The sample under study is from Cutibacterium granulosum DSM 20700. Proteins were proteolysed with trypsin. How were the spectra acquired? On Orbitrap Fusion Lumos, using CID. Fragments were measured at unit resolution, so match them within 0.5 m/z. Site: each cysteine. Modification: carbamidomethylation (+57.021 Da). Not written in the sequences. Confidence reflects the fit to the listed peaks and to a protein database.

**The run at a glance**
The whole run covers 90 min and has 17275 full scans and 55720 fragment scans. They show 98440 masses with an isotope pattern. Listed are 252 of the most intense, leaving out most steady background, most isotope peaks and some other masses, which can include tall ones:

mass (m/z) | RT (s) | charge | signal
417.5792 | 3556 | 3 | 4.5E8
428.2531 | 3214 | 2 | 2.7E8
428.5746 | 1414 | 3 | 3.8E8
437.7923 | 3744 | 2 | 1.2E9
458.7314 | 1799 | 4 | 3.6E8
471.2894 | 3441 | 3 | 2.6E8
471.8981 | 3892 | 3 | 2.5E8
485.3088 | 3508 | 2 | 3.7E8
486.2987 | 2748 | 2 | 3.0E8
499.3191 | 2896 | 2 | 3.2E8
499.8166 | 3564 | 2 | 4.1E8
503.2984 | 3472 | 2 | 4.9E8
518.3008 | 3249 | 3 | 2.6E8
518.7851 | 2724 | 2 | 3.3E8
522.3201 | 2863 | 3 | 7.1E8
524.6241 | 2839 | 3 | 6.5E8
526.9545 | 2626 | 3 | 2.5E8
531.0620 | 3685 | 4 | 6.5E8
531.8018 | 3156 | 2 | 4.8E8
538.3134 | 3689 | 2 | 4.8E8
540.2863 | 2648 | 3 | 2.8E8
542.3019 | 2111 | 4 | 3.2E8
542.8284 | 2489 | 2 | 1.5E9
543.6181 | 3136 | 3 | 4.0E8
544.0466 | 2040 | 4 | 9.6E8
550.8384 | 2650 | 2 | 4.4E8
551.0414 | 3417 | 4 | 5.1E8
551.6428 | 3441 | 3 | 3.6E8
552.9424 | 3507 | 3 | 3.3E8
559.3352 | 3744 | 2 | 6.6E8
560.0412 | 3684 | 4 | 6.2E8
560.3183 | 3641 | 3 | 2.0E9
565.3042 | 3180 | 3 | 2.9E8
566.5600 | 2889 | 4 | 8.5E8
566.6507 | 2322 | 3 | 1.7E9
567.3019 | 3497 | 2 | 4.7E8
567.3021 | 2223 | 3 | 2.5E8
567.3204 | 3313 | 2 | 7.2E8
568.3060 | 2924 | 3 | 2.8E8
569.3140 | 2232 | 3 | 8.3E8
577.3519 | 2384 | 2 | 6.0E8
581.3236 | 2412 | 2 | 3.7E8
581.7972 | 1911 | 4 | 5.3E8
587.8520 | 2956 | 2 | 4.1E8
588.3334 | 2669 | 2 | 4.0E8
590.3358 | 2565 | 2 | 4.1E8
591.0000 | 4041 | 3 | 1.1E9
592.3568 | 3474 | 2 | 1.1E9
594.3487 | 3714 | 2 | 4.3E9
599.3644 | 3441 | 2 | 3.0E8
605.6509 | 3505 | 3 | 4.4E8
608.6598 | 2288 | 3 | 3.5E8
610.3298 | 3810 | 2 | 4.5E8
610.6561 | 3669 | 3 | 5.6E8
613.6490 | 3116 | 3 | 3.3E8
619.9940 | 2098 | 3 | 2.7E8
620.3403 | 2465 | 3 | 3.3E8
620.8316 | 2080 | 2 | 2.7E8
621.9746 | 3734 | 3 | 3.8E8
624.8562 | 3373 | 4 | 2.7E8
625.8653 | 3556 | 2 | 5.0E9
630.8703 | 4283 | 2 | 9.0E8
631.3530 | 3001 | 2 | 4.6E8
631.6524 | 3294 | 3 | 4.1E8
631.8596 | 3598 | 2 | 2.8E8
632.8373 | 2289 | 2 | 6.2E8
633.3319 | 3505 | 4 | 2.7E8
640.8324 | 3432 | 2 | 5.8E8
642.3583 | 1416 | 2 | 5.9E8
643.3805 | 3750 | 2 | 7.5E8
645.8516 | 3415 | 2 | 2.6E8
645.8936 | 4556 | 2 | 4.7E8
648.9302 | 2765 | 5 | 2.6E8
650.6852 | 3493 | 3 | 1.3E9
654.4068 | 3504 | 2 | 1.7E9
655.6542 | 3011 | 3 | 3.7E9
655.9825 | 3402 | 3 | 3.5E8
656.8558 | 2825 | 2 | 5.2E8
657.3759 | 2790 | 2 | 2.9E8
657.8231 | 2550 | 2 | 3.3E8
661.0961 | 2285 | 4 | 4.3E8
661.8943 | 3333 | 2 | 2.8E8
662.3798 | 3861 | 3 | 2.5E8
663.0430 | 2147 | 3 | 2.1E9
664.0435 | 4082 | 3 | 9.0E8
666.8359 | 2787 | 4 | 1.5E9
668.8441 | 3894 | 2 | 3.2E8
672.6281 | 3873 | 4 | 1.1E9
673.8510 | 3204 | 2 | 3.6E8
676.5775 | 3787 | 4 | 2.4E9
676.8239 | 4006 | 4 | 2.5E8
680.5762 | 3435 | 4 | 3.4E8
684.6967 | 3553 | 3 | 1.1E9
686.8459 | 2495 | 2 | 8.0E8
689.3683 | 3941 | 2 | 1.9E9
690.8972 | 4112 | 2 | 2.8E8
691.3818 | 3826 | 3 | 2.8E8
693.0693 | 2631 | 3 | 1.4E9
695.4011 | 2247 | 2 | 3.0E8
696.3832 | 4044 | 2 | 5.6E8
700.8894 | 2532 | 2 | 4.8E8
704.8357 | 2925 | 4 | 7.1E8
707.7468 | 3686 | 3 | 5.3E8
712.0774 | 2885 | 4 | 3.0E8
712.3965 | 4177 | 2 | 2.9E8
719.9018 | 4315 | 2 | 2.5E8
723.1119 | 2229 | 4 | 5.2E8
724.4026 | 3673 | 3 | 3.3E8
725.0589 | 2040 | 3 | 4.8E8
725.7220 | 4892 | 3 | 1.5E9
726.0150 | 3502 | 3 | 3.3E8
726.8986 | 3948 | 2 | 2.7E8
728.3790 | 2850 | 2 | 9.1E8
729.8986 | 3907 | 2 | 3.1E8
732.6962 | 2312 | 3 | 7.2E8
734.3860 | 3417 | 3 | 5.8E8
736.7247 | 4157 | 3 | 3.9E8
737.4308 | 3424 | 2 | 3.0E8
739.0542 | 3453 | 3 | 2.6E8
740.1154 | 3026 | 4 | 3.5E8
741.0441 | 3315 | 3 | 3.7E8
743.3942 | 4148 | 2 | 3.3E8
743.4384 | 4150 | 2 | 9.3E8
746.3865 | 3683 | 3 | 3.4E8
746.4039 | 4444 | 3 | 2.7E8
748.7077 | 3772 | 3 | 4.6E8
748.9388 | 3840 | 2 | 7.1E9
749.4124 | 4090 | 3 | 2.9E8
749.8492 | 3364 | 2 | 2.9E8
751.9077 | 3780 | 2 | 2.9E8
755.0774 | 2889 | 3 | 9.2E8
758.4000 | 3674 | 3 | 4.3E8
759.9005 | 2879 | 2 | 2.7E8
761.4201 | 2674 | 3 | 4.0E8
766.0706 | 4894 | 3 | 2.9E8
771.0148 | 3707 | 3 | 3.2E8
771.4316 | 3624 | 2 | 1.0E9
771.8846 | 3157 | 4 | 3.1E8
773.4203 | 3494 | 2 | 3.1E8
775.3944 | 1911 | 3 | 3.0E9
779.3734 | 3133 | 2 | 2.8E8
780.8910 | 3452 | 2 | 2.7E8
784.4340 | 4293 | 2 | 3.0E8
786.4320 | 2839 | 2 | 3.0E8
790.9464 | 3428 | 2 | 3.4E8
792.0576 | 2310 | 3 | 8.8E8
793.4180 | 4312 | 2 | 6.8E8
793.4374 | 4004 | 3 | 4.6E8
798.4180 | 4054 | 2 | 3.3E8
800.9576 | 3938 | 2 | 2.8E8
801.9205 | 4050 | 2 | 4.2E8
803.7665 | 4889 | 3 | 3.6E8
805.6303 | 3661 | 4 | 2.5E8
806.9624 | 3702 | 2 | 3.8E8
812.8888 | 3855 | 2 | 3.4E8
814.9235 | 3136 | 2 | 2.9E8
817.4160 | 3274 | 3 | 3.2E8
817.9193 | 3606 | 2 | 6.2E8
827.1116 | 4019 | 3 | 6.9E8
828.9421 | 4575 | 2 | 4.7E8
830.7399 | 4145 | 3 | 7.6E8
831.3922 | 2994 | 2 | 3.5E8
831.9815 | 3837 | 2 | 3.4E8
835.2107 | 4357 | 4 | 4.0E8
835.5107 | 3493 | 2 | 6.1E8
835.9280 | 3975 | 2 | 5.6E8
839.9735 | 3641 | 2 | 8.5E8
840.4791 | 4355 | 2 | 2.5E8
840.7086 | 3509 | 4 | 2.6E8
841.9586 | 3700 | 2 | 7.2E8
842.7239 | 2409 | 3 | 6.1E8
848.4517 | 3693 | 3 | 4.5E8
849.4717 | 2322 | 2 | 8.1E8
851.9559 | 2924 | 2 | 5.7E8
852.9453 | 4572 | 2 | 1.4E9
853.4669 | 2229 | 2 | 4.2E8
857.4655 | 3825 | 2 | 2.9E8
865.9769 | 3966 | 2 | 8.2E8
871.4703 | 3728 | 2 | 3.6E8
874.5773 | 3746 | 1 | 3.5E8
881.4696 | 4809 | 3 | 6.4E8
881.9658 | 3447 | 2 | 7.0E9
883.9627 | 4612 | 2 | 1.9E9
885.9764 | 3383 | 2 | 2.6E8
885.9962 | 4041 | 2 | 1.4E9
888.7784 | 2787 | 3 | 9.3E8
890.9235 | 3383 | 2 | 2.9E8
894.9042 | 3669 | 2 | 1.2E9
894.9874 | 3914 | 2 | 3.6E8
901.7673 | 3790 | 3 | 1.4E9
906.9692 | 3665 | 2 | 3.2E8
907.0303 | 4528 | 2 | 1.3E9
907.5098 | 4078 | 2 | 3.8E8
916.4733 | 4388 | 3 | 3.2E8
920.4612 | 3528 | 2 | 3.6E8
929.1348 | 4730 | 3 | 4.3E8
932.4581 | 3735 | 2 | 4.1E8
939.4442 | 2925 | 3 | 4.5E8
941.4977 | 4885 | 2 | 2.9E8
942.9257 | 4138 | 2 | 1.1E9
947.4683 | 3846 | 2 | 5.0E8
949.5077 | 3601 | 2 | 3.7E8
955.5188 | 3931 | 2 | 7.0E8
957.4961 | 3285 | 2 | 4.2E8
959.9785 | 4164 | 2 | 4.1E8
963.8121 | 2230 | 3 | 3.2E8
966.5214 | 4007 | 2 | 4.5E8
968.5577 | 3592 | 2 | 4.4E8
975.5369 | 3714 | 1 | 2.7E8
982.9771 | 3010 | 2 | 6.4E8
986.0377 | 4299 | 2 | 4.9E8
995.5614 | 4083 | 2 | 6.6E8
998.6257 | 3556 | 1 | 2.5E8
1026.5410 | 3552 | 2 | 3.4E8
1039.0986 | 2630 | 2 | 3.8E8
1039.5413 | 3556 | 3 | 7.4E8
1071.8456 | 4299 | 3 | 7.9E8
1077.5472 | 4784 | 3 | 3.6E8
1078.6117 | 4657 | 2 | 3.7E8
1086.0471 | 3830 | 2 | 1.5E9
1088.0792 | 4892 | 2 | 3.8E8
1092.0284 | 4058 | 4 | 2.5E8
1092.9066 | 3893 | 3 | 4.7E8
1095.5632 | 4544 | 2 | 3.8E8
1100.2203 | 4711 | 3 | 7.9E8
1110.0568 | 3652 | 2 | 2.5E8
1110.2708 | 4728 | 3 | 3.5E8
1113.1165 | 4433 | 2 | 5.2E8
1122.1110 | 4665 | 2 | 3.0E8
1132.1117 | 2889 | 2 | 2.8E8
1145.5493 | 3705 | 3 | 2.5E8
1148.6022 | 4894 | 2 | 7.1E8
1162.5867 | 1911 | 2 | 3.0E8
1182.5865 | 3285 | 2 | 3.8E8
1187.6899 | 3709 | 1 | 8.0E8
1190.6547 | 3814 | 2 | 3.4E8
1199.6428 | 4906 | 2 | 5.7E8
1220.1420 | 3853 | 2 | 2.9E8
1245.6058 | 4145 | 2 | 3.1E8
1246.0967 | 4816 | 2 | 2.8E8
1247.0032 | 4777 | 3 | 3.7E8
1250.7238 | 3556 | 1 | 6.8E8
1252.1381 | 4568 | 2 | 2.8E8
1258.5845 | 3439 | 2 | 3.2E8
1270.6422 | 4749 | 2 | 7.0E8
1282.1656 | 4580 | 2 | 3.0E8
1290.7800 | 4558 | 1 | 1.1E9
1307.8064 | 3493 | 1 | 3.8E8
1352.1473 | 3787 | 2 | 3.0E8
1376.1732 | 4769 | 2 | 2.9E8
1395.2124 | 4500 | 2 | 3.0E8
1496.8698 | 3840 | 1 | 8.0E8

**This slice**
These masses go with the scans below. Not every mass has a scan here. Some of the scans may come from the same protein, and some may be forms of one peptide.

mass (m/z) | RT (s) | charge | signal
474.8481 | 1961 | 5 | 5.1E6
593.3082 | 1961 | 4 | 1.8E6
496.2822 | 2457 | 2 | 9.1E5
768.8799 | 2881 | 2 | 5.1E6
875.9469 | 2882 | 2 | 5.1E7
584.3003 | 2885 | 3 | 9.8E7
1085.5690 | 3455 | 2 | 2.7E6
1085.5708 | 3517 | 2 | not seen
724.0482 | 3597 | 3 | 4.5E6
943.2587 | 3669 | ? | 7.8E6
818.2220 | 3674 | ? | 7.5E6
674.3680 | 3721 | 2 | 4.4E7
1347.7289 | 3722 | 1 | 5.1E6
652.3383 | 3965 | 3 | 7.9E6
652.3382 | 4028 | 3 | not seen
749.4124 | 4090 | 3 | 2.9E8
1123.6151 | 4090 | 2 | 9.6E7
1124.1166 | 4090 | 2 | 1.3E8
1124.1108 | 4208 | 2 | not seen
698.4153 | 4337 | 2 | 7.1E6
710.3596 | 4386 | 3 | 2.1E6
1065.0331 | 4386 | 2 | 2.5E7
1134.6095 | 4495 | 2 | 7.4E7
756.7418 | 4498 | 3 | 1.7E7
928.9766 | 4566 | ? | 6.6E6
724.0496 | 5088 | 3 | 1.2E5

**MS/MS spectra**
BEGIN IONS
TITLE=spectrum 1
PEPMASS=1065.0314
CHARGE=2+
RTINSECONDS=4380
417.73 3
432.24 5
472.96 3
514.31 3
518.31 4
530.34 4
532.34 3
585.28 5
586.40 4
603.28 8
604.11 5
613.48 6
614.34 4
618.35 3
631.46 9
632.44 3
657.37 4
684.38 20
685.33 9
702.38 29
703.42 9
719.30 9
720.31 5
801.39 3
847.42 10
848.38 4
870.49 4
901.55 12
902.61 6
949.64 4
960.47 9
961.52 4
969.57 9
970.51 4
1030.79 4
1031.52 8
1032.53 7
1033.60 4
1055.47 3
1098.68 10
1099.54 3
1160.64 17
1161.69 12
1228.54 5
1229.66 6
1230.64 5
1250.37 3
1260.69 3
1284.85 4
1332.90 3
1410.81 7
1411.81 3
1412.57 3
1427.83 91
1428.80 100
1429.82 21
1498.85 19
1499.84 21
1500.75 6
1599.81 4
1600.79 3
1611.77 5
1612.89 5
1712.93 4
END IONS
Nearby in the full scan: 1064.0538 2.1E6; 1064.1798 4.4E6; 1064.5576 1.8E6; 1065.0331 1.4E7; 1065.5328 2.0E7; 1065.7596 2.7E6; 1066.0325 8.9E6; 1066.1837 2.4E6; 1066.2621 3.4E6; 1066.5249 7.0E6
Candidate sequences:
1. TMVDALAPAVEALQTDAEAGR - 99%
Source protein: Dihydroxyacetone kinase (L860_00825, A0A9X5LUN4)
Peak labels: 432.24 y4 | 618.35 y6 | 719.30 y7 | 847.42 y8 | 960.47 y9 | 1031.52 y10 | 1160.64 y11 | 1427.83 y14 | 1498.85 y15 | 518.31 b5 | 631.46 b6 | 702.38 b7 | 870.49 b9 | 969.57 b10 | 1098.68 b11 | 1410.81 b14 | 613.48 b6-H2O | 684.38 b7-H2O | 603.28 a6 | 632.44 b6 iso1 | 685.33 b7-H2O iso1 | 703.42 b7 iso1 | 720.31 y7 iso1 | 848.38 y8 iso1 | 961.52 y9 iso1 | 970.51 b10 iso1 | 1099.54 b11 iso1 | 1161.69 y11 iso1 | 1411.81 b14 iso1 | 1428.80 y14 iso1 | 1499.84 y15 iso1

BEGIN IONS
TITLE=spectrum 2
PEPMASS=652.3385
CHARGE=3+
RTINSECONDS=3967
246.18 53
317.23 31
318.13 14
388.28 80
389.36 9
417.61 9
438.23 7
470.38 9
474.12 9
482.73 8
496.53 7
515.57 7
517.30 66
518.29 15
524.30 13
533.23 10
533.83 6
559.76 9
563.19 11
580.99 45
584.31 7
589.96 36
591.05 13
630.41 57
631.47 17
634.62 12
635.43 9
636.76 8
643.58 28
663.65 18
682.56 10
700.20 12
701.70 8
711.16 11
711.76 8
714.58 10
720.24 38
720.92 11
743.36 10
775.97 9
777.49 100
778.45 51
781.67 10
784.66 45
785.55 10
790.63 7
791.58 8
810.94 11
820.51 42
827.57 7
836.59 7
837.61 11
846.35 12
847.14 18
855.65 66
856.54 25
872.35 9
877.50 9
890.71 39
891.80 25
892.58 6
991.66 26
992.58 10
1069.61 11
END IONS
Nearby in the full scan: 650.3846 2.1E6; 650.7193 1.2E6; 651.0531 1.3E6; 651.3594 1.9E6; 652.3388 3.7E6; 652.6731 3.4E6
Candidate sequences:
1. GHQDPGATSLTLFIEAAAR - 99%
Source protein: Dihydroxyacetone kinase (L860_00825, A0A9X5LUN4)
Peak labels: 246.18 y2 | 317.23 y3 | 388.28 y4 | 517.30 y5 | 630.41 y6 | 777.49 y7 | 991.66 y9 | 496.53 y9++ | 682.56 y13++ | 438.23 b4 | 482.73 b10++ | 533.23 b11++ | 589.96 b12++ | 663.65 b13++ | 720.24 b14++ | 784.66 b15++ | 855.65 b17++ | 524.30 b11-H2O++ | 580.99 b12-H2O++ | 810.94 b16-H2O++ | 711.16 y14++ or b14-H2O++ | 890.71 y8 or b18++ | 389.36 y4 iso1 | 631.47 y6 iso1 | 778.45 y7 iso1 | 992.58 y9 iso1

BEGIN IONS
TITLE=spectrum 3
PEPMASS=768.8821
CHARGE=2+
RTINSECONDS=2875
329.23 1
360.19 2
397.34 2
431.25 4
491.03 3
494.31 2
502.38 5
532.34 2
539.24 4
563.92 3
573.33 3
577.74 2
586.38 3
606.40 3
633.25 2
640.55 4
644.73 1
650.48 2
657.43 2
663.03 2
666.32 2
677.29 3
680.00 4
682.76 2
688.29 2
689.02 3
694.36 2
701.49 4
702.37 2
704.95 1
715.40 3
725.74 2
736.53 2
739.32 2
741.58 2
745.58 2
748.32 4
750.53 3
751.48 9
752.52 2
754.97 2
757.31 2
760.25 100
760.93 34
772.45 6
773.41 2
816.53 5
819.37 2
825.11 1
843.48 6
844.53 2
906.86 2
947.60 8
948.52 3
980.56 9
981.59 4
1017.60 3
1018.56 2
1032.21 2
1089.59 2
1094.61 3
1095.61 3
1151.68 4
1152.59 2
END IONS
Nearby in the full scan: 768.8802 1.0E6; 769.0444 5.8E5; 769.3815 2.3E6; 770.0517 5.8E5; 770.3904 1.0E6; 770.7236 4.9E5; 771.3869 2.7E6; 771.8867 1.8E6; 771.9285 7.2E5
Candidate sequences:
1. QEALDHAAQAAAQGR - 99%
Source protein: Dihydroxyacetone kinase (L860_00825, A0A9X5LUN4)
Peak labels: 360.19 y3 | 431.25 y4 | 502.38 y5 | 573.33 y6 | 701.49 y7 | 772.45 y8 | 843.48 y9 | 980.56 y10 | 1095.61 y11 | 539.24 b5-H2O | 677.29 b6-NH3 | 748.32 b7-NH3 | 819.37 b8-NH3 | 1017.60 b10-H2O | 1089.59 b11-NH3 | 760.25 parent-H2O++ | 702.37 y7 iso1 | 773.41 y8 iso1 | 844.53 y9 iso1 | 981.59 y10 iso1

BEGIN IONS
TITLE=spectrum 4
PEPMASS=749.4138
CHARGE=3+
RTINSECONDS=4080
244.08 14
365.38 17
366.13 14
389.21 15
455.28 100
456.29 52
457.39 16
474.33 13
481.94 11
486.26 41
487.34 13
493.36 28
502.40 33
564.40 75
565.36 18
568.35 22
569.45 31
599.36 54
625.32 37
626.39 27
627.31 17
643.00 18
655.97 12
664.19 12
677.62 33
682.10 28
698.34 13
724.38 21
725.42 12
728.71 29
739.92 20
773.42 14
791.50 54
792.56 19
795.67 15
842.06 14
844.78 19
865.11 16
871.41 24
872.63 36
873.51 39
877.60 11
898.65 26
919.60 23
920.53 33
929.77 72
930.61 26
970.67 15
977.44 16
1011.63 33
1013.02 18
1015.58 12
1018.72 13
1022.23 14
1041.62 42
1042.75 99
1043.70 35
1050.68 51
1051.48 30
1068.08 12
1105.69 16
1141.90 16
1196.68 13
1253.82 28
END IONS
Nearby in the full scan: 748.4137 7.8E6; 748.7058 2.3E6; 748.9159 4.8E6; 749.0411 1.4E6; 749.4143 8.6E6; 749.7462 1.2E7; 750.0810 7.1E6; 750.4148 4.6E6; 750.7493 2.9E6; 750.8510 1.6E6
Candidate sequences:
1. LGAFLGPDKELSVQNLAQAFK - 99%
Source protein: Dihydroxyacetone kinase (L860_00825, A0A9X5LUN4)
Peak labels: 365.38 y3 | 493.36 y4 | 564.40 y5 | 677.62 y6 | 791.50 y7 | 919.60 y8 | 1018.72 y9 | 1105.69 y10 | 844.78 y15++ | 929.77 y17++ | 389.21 b4 | 502.40 b5 | 728.71 b14++ | 842.06 b16++ | 877.60 b17++ | 977.44 b19++ | 1050.68 b20++ | 1041.62 b20-H2O++ | 474.33 a5 | 565.36 y5 iso1 | 792.56 y7 iso1

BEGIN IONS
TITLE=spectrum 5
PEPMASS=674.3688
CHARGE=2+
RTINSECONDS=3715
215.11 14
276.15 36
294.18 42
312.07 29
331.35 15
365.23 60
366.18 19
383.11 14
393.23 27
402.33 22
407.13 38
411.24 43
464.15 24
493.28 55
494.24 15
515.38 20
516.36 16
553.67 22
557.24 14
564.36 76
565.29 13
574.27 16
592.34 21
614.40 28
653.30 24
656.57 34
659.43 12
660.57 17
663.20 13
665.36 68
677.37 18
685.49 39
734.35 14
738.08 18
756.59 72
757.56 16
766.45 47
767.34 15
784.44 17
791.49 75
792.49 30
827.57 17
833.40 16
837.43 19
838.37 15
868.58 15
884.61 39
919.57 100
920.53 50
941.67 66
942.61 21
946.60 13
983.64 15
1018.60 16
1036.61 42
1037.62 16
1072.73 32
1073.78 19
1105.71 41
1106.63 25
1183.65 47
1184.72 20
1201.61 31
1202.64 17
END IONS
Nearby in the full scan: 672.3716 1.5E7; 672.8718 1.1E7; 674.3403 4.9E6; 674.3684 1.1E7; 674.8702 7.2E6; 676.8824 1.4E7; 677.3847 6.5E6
Relative to scan 4, this peptide measures about 898.50 Da lighter. Recurring here: that scan's y3, y4, y5, y6, y7, y8, y9 and y10.
Candidate sequences:
1. ELSVQNLAQAFK - 99%
Source protein: Dihydroxyacetone kinase (L860_00825, A0A9X5LUN4)
Peak labels: 294.18 y2 | 365.23 y3 | 493.28 y4 | 564.36 y5 | 677.37 y6 | 791.49 y7 | 919.57 y8 | 1018.60 y9 | 1105.71 y10 | 557.24 b5 | 784.44 b7 | 983.64 b9 | 1201.61 b11 | 276.15 y2-H2O | 659.43 y6-H2O | 411.24 b4-H2O | 653.30 b6-H2O | 766.45 b7-H2O | 837.43 b8-H2O | 1036.61 b10-H2O | 1183.65 b11-H2O | 215.11 a2 | 665.36 parent-H2O++ | 366.18 y3 iso1 | 494.24 y4 iso1 | 565.29 y5 iso1 | 767.34 b7-H2O iso1 | 792.49 y7 iso1 | 920.53 y8 iso1 | 1037.62 b10-H2O iso1 | 1106.63 y10 iso1 | 1184.72 b11-H2O iso1 | 1202.64 b11 iso1

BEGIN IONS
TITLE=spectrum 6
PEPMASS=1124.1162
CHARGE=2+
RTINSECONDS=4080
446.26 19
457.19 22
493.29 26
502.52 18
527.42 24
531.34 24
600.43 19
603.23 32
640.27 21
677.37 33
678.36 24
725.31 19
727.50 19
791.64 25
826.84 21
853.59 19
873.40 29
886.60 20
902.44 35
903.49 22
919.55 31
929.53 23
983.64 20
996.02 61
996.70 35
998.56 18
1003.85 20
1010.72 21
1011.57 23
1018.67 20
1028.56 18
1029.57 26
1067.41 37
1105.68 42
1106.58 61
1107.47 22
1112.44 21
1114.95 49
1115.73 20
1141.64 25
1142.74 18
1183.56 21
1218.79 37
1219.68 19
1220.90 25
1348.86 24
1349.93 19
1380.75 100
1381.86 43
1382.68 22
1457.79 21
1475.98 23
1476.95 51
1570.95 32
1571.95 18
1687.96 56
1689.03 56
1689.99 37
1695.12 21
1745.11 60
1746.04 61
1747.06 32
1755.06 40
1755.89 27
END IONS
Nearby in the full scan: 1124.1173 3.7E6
Candidate sequences:
1. LGAFLGPDKELSVQNLAQAFK at M+1 - 95%
Source protein: Dihydroxyacetone kinase (L860_00825, A0A9X5LUN4)
Peak labels: 493.29 y4 | 677.37 y6 | 791.64 y7 | 919.55 y8 | 1018.67 y9 | 1105.68 y10 | 1218.79 y11 | 1475.98 y13 | 1687.96 y15 | 1745.11 y16 | 929.53 y17++ | 1067.41 y20++ | 1028.56 b10 | 1141.64 b11 | 1457.79 y13-H2O | 1029.57 y19-H2O++ | 1011.57 b10-NH3 | 531.34 a6 | 1114.95 parent-H2O++ | 1142.74 b11 iso1 | 1219.68 y11 iso1 | 1689.03 y15 iso1 | 1746.04 y16 iso1

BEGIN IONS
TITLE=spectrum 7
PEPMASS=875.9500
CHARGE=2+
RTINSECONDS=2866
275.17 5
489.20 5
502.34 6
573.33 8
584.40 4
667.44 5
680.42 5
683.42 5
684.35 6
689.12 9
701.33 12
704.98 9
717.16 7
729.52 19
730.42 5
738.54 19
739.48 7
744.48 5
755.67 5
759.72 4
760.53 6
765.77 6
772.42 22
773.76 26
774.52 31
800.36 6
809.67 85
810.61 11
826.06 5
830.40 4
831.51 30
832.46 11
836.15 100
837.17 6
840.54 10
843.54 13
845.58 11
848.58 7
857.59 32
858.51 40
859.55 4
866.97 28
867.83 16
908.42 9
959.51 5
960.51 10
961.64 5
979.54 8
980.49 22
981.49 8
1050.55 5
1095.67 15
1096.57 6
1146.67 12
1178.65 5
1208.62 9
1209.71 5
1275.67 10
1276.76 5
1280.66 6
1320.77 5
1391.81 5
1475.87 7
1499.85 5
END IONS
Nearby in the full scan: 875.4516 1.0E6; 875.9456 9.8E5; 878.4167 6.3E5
Compared with scan 3, the neutral mass is about 214.14 Da heavier. The two peak together, so the shorter may have broken off the longer in the ion source. Recurring here: that scan's y5, y6, y7, y8, y9, y10 and y11.
Candidate sequences:
1. TLQEALDHAAQAAAQGR - 99%
Source protein: Dihydroxyacetone kinase (L860_00825, A0A9X5LUN4)
Peak labels: 502.34 y5 | 573.33 y6 | 701.33 y7 | 772.42 y8 | 843.54 y9 | 980.49 y10 | 1095.67 y11 | 1208.62 y12 | 704.98 y14++ | 908.42 b8 | 979.54 b9 | 1050.55 b10 | 1178.65 b11 | 1320.77 b13 | 683.42 y7-H2O | 684.35 y7-NH3 | 866.97 parent-H2O++ | 981.49 y10 iso1 | 1096.57 y11 iso1 | 1209.71 y12 iso1

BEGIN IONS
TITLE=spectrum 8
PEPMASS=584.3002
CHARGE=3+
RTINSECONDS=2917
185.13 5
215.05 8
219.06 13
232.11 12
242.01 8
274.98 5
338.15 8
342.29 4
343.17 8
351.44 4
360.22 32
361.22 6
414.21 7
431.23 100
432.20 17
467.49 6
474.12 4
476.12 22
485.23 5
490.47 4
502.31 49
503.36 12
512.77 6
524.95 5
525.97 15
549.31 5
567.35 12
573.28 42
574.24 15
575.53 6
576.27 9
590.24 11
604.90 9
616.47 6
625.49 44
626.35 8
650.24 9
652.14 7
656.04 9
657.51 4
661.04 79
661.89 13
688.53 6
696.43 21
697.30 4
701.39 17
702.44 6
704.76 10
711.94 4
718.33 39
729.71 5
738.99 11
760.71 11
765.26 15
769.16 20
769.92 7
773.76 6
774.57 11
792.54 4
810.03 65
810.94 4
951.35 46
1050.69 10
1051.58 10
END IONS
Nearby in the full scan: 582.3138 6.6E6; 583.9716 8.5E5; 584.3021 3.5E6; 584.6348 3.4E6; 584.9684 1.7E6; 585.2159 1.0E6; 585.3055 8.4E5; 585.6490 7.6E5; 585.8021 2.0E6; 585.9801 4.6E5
The same neutral mass as scan 7, at another charge. Shared peaks include scan 7's y5, y6, y7 and y14++.
Candidate sequences:
1. TLQEALDHAAQAAAQGR - 99%
Source protein: Dihydroxyacetone kinase (L860_00825, A0A9X5LUN4)
Peak labels: 232.11 y2 | 360.22 y3 | 431.23 y4 | 502.31 y5 | 573.28 y6 | 701.39 y7 | 604.90 y12++ | 704.76 y14++ | 769.16 y15++ | 343.17 b3 | 490.47 b9++ | 525.97 b10++ | 590.24 b11++ | 625.49 b12++ | 661.04 b13++ | 414.21 y4-NH3 | 485.23 y5-NH3 | 361.22 y3 iso1 | 432.20 y4 iso1 | 503.36 y5 iso1 | 574.24 y6 iso1 | 702.44 y7 iso1

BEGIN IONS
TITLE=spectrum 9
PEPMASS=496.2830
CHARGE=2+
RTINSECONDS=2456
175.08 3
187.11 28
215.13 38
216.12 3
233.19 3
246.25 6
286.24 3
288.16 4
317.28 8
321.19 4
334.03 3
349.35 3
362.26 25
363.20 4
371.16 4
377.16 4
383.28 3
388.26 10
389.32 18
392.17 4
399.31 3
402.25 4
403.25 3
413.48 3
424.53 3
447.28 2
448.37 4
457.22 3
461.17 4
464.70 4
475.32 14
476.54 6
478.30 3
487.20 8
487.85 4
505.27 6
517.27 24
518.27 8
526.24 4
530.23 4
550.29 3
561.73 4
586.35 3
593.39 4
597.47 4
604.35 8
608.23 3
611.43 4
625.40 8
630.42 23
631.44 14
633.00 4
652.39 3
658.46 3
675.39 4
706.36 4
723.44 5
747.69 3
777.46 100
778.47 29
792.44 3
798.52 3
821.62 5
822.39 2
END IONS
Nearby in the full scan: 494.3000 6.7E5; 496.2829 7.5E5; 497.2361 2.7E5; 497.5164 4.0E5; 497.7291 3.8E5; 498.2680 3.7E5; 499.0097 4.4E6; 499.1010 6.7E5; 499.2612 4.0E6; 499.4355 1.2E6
Against scan 2, the neutral mass is about 963.44 Da lighter. The peaks in common include that scan's y2, y3, y4, y5, y6 and y7.
Candidate sequences:
1. TLFIEAAAR - 99%
Source protein: Dihydroxyacetone kinase (L860_00825, A0A9X5LUN4)
Peak labels: 175.08 y1 | 246.25 y2 | 317.28 y3 | 388.26 y4 | 517.27 y5 | 630.42 y6 | 777.46 y7 | 389.32 y7++ | 215.13 b2 | 362.26 b3 | 475.32 b4 | 604.35 b5 | 675.39 b6 | 457.22 b4-H2O | 586.35 b5-H2O | 187.11 a2 | 363.20 b3 iso1 | 518.27 y5 iso1 | 778.47 y7 iso1

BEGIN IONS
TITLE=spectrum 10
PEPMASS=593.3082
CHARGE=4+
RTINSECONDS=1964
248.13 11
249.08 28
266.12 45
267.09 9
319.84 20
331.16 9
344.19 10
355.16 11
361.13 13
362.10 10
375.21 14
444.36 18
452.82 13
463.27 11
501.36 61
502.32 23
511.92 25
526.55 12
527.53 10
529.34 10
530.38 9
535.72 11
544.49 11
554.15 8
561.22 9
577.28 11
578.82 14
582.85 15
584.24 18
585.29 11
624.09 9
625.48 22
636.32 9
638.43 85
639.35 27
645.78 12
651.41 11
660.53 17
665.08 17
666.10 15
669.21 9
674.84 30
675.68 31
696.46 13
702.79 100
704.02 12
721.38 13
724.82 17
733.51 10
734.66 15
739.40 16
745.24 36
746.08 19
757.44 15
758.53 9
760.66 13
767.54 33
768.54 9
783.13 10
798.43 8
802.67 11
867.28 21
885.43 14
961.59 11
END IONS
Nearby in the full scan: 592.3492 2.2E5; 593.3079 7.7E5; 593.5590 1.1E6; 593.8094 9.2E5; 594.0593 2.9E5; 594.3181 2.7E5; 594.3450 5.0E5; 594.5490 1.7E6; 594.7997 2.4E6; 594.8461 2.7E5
Candidate sequences:
1. HQLLSGRDDVPTFHEHGLGVR - 99%
Source protein: Glycerophosphoryl diester phosphodiesterase (H641_04748, U1GJD4)
Peak labels: 331.16 y3 | 444.36 y4 | 501.36 y5 | 638.43 y6 | 319.84 y6++ | 767.54 y7 | 625.48 y11++ | 702.79 y19+++ | 745.24 y20+++ | 266.12 b2 | 636.32 b6 | 511.92 b9++ | 660.53 b12++ | 802.67 b14++ | 248.13 b2-H2O | 502.32 y5 iso1 | 639.35 y6 iso1 | 768.54 y7 iso1

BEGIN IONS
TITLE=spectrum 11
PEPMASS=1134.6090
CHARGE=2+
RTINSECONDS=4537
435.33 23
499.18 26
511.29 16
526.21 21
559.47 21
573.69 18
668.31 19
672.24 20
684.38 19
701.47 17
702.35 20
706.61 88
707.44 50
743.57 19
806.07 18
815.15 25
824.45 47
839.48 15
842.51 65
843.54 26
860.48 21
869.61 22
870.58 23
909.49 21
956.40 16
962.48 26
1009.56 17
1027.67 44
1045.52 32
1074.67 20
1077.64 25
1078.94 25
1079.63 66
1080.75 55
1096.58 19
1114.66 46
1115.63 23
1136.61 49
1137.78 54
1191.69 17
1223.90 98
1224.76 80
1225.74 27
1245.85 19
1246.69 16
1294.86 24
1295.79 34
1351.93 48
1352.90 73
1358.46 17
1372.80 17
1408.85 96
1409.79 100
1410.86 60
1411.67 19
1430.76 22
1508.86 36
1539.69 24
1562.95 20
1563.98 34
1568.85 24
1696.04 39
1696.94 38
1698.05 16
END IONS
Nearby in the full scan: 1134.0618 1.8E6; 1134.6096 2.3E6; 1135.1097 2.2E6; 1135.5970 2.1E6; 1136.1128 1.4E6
Candidate sequences:
1. AGMTLVSTVGGASGPLYGTLFLR - 90%
Source protein: Dihydroxyacetone kinase (L860_00825, A0A9X5LUN4)
Peak labels: 435.33 y3 | 706.61 y6 | 869.61 y7 | 1079.63 y9 | 1136.61 y10 | 1223.90 y11 | 1294.86 y12 | 1351.93 y13 | 1408.85 y14 | 1696.04 y17 | 860.48 b9 | 1045.52 b12 | 1562.95 b17 | 743.57 b8-H2O | 842.51 b9-H2O | 1027.67 b12-H2O | 1114.66 b13-H2O | 707.44 y6 iso1 | 843.54 b9-H2O iso1 | 1080.75 y9 iso1 | 1115.63 b13-H2O iso1 | 1224.76 y11 iso1 | 1409.79 y14 iso1 | 1696.94 y17 iso1

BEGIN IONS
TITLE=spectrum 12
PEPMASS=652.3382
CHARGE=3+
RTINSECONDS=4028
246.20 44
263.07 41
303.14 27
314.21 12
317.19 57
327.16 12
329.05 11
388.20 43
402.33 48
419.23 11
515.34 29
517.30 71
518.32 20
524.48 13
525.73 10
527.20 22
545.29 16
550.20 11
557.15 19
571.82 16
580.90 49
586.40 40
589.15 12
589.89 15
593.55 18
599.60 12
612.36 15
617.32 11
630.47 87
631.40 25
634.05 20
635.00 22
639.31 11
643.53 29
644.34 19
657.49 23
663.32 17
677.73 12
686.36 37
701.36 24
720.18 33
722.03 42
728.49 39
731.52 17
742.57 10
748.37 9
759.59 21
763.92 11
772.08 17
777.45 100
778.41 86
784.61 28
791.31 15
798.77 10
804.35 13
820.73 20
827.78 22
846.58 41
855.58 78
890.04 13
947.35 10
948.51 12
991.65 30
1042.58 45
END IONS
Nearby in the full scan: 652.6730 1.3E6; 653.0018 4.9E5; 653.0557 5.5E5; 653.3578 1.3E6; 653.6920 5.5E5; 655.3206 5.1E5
Same precursor as scan 2. Recurring here: that scan's b17++, y2, y3, y4, y5, y6, y7 and y9.
Candidate sequences:
1. GHQDPGATSLTLFIEAAAR - 99%
Source protein: Dihydroxyacetone kinase (L860_00825, A0A9X5LUN4)
Peak labels: 246.20 y2 | 317.19 y3 | 388.20 y4 | 517.30 y5 | 630.47 y6 | 777.45 y7 | 991.65 y9 | 759.59 y15++ | 589.89 b12++ | 720.18 b14++ | 784.61 b15++ | 855.58 b17++ | 612.36 y6-H2O | 580.90 b12-H2O++ | 846.58 b17-H2O++ | 663.32 b7 or b13++ | 518.32 y5 iso1 | 631.40 y6 iso1

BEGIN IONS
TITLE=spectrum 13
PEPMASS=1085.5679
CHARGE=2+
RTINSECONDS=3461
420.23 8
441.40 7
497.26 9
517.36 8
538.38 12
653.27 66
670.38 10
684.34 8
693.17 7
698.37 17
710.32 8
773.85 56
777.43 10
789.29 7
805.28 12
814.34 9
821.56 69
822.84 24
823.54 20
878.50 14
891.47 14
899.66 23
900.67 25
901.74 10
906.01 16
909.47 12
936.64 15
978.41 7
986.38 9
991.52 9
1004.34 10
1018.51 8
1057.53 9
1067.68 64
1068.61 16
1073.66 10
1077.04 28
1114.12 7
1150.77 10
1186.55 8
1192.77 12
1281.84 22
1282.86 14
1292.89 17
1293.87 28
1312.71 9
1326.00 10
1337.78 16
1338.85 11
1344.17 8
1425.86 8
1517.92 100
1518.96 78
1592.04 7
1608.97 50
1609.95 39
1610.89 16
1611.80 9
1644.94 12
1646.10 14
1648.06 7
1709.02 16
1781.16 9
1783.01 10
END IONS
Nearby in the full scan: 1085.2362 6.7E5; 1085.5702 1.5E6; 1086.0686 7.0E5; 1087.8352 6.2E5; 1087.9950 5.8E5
Relative to scan 2, the neutral mass is about 215.13 Da heavier. Shared peaks include scan 2's y5, y7 and y9. Moved by the same mass: that scan's b4 to 653.27 (b6 here).
Candidate sequences:
1. SKGHQDPGATSLTLFIEAAAR - 90%
Source protein: Dihydroxyacetone kinase (L860_00825, A0A9X5LUN4)
Peak labels: 517.36 y5 | 777.43 y7 | 991.52 y9 | 1292.89 y12 | 1517.92 y15 | 978.41 y19++ | 538.38 b5 | 653.27 b6 | 878.50 b9 | 1783.01 b17 | 789.29 b8-H2O | 1518.96 y15 iso1

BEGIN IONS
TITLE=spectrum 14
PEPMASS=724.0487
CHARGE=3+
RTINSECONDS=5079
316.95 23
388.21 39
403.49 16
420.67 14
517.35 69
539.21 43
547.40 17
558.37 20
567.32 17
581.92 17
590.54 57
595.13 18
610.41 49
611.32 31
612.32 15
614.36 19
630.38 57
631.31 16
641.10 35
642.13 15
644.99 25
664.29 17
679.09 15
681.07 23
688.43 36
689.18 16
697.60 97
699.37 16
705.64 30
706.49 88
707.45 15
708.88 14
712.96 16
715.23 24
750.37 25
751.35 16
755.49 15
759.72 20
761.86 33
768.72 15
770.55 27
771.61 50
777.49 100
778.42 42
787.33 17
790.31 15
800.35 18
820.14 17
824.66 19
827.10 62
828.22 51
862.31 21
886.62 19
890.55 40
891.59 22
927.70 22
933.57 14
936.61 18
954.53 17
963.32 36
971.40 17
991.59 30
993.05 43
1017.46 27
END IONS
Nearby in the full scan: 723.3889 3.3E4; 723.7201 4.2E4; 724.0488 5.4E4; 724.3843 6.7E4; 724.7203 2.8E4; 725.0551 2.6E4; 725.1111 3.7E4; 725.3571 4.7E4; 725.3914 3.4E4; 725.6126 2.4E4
The same neutral mass as scan 13, in a different charge state, but 27 min later. The peaks in common include that scan's y5, y7 and y9.
Candidate sequences:
1. SKGHQDPGATSLTLFIEAAAR - 99%
Source protein: Dihydroxyacetone kinase (L860_00825, A0A9X5LUN4)
Peak labels: 388.21 y4 | 517.35 y5 | 630.38 y6 | 777.49 y7 | 890.55 y8 | 991.59 y9 | 759.72 y15++ | 750.37 b7 | 590.54 b12++ | 641.10 b13++ | 697.60 b14++ | 927.70 b18++ | 963.32 b19++ | 631.31 y6 iso1 | 778.42 y7 iso1 | 891.59 y8 iso1

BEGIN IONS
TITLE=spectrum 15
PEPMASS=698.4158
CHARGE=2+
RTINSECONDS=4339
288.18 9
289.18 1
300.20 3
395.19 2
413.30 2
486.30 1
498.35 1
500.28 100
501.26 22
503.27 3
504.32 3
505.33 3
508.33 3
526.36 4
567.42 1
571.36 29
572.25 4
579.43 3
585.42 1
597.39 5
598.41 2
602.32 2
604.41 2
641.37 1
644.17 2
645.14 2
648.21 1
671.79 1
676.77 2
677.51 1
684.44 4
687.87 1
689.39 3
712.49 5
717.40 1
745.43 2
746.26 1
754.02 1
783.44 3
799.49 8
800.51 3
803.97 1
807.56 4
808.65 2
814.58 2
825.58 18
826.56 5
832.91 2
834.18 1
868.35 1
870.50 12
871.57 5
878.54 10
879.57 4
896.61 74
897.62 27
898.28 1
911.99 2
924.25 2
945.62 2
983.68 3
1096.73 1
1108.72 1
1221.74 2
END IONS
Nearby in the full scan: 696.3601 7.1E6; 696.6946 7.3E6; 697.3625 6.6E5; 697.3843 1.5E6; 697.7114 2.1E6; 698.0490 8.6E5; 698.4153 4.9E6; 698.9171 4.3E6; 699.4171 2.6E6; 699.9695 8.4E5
Candidate sequences:
1. SLVLLADLAPDIR - 99%
Source protein: Glycerophosphoryl diester phosphodiesterase (H641_04748, U1GJD4)
Peak labels: 288.18 y2 | 500.28 y4 | 571.36 y5 | 799.49 y7 | 870.50 y8 | 983.68 y9 | 300.20 b3 | 413.30 b4 | 526.36 b5 | 597.39 b6 | 712.49 b7 | 825.58 b8 | 896.61 b9 | 1221.74 b12 | 508.33 b5-H2O | 579.43 b6-H2O | 807.56 b8-H2O | 878.54 b9-H2O | 501.26 y4 iso1 | 572.25 y5 iso1 | 800.51 y7 iso1 | 808.65 b8-H2O iso1 | 826.56 b8 iso1 | 871.57 y8 iso1 | 897.62 b9 iso1

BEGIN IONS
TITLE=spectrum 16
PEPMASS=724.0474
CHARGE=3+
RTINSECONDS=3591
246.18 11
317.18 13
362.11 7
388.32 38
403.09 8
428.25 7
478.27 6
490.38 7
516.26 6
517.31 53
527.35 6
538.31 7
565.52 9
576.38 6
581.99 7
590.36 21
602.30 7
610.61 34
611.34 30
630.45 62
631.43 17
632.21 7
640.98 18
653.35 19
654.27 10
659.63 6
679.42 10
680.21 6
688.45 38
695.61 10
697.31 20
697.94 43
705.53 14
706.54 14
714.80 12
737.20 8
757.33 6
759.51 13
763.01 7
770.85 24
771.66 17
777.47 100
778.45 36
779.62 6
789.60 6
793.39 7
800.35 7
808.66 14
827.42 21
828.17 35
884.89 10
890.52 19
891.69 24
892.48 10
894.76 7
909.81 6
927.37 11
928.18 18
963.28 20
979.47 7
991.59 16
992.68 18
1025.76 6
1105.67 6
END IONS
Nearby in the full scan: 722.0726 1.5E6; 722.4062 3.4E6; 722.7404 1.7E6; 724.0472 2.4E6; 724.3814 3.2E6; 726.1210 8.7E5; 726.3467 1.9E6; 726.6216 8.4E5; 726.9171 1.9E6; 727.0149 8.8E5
Same neutral mass as scan 13, at another charge, but 2 min later. Shared peaks include scan 13's b5, b6, y5, y7 and y9.
Candidate sequences:
1. SKGHQDPGATSLTLFIEAAAR - 99%
Source protein: Dihydroxyacetone kinase (L860_00825, A0A9X5LUN4)
Peak labels: 246.18 y2 | 317.18 y3 | 388.32 y4 | 517.31 y5 | 630.45 y6 | 777.47 y7 | 890.52 y8 | 991.59 y9 | 538.31 b5 | 653.35 b6 | 979.47 b10 | 490.38 b10++ | 590.36 b12++ | 640.98 b13++ | 697.31 b14++ | 770.85 b15++ | 827.42 b16++ | 927.37 b18++ | 963.28 b19++ | 688.45 b14-H2O++ | 759.51 y15++ or y7-H2O | 631.43 y6 iso1 | 654.27 b6 iso1 | 778.45 y7 iso1

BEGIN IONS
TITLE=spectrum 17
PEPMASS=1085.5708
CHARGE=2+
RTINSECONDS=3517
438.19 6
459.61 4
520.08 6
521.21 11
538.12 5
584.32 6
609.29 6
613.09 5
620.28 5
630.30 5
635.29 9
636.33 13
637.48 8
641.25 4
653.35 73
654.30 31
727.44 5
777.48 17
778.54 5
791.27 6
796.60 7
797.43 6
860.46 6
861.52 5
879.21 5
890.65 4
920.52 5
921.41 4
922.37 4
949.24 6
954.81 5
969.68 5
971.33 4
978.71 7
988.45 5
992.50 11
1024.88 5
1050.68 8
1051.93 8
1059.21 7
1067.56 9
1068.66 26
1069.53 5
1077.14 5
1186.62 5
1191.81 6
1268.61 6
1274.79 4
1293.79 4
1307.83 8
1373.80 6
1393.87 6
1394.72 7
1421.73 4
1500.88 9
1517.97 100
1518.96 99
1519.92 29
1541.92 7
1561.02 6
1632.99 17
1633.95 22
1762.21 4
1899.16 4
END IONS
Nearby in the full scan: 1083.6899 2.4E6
Same neutral mass as scan 14, in a different charge state, but 26 min earlier. The peaks in common include that scan's y6, y7 and y8.
Candidate sequences:
1. SKGHQDPGATSLTLFIEAAAR - 90%
Source protein: Dihydroxyacetone kinase (L860_00825, A0A9X5LUN4)
Peak labels: 630.30 y6 | 777.48 y7 | 890.65 y8 | 1191.81 y11 | 1517.97 y15 | 1632.99 y16 | 653.35 b6 | 1393.87 b14 | 1274.79 y12-H2O | 1500.88 y15-NH3 | 521.21 b5-NH3 | 635.29 b6-H2O | 636.33 b6-NH3 | 860.46 b9-H2O | 654.30 b6 iso1 | 778.54 y7 iso1 | 1518.96 y15 iso1

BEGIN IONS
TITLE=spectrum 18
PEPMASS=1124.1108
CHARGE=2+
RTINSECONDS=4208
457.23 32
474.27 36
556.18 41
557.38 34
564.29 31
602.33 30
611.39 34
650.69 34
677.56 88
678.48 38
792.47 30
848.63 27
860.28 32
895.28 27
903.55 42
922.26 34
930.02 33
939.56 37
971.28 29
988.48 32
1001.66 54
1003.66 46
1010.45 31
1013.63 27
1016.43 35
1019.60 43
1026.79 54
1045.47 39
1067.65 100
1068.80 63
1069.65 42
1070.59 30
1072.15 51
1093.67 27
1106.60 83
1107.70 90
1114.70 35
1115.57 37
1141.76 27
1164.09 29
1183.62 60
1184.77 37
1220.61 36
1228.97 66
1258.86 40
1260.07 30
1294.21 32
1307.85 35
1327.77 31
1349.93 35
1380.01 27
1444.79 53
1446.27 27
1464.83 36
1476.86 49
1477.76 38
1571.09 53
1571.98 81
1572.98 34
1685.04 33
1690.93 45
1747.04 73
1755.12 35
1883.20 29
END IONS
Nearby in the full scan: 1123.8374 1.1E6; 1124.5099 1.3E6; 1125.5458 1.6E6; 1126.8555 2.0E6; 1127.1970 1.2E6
Against scan 4, this peptide measures about 0.99 Da heavier. Shared peaks include that scan's y5, y6 and y17++.
Candidate sequences:
1. LGAFLGPDKELSVQN(+0.98)LAQAFK - 95%
Source protein: Dihydroxyacetone kinase (L860_00825, A0A9X5LUN4)
Peak labels: 564.29 y5 | 677.56 y6 | 792.47 y7 | 1019.60 y9 | 1106.60 y10 | 1476.86 y13 | 930.02 y17++ | 1003.66 y18++ | 1067.65 y20++ | 1141.76 b11 | 1327.77 b13 | 1571.09 b15 | 1755.12 b17 | 1883.20 b18 | 1001.66 y9-H2O | 1115.57 parent-H2O++ | 678.48 y6 iso1 | 1477.76 y13 iso1

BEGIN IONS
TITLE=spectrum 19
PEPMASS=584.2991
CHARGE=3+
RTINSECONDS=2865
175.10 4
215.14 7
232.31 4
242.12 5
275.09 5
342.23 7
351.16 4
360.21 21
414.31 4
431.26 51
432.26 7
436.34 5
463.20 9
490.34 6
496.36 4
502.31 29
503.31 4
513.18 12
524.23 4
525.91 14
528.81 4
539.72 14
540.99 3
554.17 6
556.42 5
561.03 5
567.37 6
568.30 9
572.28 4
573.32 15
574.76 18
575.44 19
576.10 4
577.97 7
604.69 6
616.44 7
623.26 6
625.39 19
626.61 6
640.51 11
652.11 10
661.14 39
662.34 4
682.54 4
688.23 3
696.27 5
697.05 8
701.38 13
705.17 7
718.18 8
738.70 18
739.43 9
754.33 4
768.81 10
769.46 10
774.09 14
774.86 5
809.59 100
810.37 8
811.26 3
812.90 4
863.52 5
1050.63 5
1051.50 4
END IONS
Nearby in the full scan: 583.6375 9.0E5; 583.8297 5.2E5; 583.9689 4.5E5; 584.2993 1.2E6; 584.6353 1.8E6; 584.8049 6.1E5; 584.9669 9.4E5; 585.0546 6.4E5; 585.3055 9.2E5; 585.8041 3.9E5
The same precursor as scan 8. Shared peaks include that scan's b12++, b13++, y3, y4, y5, y6, y7 and y15++.
Candidate sequences:
1. TLQEALDHAAQAAAQGR - 99%
Source protein: Dihydroxyacetone kinase (L860_00825, A0A9X5LUN4)
Peak labels: 175.10 y1 | 360.21 y3 | 431.26 y4 | 502.31 y5 | 573.32 y6 | 701.38 y7 | 351.16 y7++ | 640.51 y13++ | 768.81 y15++ | 513.18 y15+++ | 490.34 b9++ | 1050.63 b10 | 525.91 b10++ | 625.39 b12++ | 661.14 b13++ | 342.23 y3-H2O | 754.33 b7-NH3 | 652.11 b13-H2O++ | 539.72 y11-NH3++ or y11-H2O++ | 432.26 y4 iso1 | 503.31 y5 iso1 | 1051.50 b10 iso1

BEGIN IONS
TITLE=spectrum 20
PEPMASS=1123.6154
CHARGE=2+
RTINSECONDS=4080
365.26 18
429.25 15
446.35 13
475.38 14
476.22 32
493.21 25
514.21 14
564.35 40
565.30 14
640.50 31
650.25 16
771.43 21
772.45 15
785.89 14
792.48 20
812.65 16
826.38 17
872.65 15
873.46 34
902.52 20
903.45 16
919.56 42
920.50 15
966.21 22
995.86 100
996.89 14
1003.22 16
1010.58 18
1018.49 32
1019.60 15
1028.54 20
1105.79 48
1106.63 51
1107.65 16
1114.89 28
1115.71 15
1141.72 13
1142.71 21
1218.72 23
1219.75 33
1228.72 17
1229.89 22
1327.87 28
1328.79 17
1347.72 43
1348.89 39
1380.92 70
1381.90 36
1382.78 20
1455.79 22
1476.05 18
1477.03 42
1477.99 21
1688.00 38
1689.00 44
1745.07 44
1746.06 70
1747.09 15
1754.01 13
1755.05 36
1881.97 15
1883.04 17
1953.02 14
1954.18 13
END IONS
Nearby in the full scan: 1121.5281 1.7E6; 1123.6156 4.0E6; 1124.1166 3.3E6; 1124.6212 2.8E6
The same neutral mass as scan 4, at another charge and at about the same time. Shared peaks include scan 4's y3, y4, y5, y8, y9 and y10.
Candidate sequences:
1. LGAFLGPDKELSVQNLAQAFK - 99%
Source protein: Dihydroxyacetone kinase (L860_00825, A0A9X5LUN4)
Peak labels: 365.26 y3 | 493.21 y4 | 564.35 y5 | 919.56 y8 | 1018.49 y9 | 1105.79 y10 | 1218.72 y11 | 1347.72 y12 | 1476.05 y13 | 1688.00 y15 | 1745.07 y16 | 873.46 y16++ | 1003.22 y18++ | 771.43 b8 | 1028.54 b10 | 1141.72 b11 | 1228.72 b12 | 1327.87 b13 | 1455.79 b14 | 1754.01 b17 | 1881.97 b18 | 1953.02 b19 | 475.38 y4-H2O | 902.52 y8-NH3 | 1010.58 b10-H2O | 1114.89 parent-H2O++ | 565.30 y5 iso1 | 920.50 y8 iso1 | 1019.60 y9 iso1 | 1328.79 b13 iso1 | 1348.89 y12 iso1 | 1689.00 y15 iso1 | 1883.04 b18 iso1 | 1954.18 b19 iso1

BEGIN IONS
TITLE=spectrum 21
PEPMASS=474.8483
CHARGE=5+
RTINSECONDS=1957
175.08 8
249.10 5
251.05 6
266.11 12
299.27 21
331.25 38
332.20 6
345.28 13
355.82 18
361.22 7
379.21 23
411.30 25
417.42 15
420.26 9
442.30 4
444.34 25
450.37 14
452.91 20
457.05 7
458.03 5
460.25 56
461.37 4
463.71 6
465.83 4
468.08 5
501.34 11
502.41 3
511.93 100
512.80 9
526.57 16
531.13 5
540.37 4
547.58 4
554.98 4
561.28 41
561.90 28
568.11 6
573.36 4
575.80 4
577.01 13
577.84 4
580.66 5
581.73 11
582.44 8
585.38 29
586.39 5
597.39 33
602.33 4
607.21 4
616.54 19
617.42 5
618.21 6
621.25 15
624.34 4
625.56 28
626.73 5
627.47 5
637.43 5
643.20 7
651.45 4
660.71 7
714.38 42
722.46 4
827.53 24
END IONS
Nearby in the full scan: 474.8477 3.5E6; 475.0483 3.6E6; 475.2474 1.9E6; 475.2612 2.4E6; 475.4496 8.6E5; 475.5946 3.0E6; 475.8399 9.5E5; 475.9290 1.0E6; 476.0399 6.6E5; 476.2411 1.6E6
The same neutral mass as scan 10, at another charge and at about the same time. Shared peaks include scan 10's b2, b9++, y3, y4, y5 and y11++.
Candidate sequences:
1. HQLLSGRDDVPTFHEHGLGVR - 99%
Source protein: Glycerophosphoryl diester phosphodiesterase (H641_04748, U1GJD4)
Peak labels: 175.08 y1 | 331.25 y3 | 444.34 y4 | 501.34 y5 | 452.91 y8++ | 526.57 y9++ | 577.01 y10++ | 625.56 y11++ | 417.42 y11+++ | 450.37 y12+++ | 266.11 b2 | 379.21 b3 | 511.93 b9++ | 561.28 b10++ | 616.54 y11-H2O++ | 249.10 b2-NH3 | 361.22 b3-H2O | 502.41 y5 iso1

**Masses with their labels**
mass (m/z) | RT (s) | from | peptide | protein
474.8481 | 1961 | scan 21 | HQLLSGRDDVPTFHEHGLGVR | Glycerophosphoryl diester phosphodiesterase (U1GJD4)
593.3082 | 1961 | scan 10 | HQLLSGRDDVPTFHEHGLGVR | Glycerophosphoryl diester phosphodiesterase (U1GJD4)
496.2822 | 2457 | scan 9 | TLFIEAAAR | Dihydroxyacetone kinase (A0A9X5LUN4)
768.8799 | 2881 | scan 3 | QEALDHAAQAAAQGR | Dihydroxyacetone kinase (A0A9X5LUN4)
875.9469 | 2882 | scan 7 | TLQEALDHAAQAAAQGR | Dihydroxyacetone kinase (A0A9X5LUN4)
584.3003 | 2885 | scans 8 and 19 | TLQEALDHAAQAAAQGR | Dihydroxyacetone kinase (A0A9X5LUN4)
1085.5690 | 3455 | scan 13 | SKGHQDPGATSLTLFIEAAAR | Dihydroxyacetone kinase (A0A9X5LUN4)
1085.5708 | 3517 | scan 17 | SKGHQDPGATSLTLFIEAAAR | Dihydroxyacetone kinase (A0A9X5LUN4)
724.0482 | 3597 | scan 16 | SKGHQDPGATSLTLFIEAAAR | Dihydroxyacetone kinase (A0A9X5LUN4)
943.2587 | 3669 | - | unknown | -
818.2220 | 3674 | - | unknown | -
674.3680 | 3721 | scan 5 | ELSVQNLAQAFK | Dihydroxyacetone kinase (A0A9X5LUN4)
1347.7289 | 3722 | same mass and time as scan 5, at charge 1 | ELSVQNLAQAFK | Dihydroxyacetone kinase (A0A9X5LUN4)
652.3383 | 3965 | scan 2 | GHQDPGATSLTLFIEAAAR | Dihydroxyacetone kinase (A0A9X5LUN4)
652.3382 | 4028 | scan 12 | GHQDPGATSLTLFIEAAAR | Dihydroxyacetone kinase (A0A9X5LUN4)
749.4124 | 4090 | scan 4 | LGAFLGPDKELSVQNLAQAFK | Dihydroxyacetone kinase (A0A9X5LUN4)
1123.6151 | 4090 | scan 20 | LGAFLGPDKELSVQNLAQAFK | Dihydroxyacetone kinase (A0A9X5LUN4)
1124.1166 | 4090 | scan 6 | LGAFLGPDKELSVQNLAQAFK at M+1 | Dihydroxyacetone kinase (A0A9X5LUN4)
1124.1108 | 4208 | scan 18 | LGAFLGPDKELSVQN(+0.98)LAQAFK | Dihydroxyacetone kinase (A0A9X5LUN4)
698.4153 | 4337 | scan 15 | SLVLLADLAPDIR | Glycerophosphoryl diester phosphodiesterase (U1GJD4)
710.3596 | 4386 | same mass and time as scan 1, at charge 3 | TMVDALAPAVEALQTDAEAGR | Dihydroxyacetone kinase (A0A9X5LUN4)
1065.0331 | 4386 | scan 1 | TMVDALAPAVEALQTDAEAGR | Dihydroxyacetone kinase (A0A9X5LUN4)
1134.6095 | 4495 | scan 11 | AGMTLVSTVGGASGPLYGTLFLR | Dihydroxyacetone kinase (A0A9X5LUN4)
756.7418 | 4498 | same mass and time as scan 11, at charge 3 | AGMTLVSTVGGASGPLYGTLFLR | Dihydroxyacetone kinase (A0A9X5LUN4)
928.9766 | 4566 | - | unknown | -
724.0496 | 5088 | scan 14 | SKGHQDPGATSLTLFIEAAAR | Dihydroxyacetone kinase (A0A9X5LUN4)

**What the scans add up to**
- Scans 1, 2, 3, 4, 5, 6, 7, 8, 9, 11, 12, 13, 14, 16, 17, 18, 19 and 20: 9 peptides of Dihydroxyacetone kinase (L860_00825, A0A9X5LUN4). These scans cover residues 72-115, 133-170 and 190-210 of its 216 residues.
- Scans 10, 15 and 21: 2 peptides of Glycerophosphoryl diester phosphodiesterase (H641_04748, U1GJD4). These scans cover residues 127-139 and 167-187 of its 233 residues.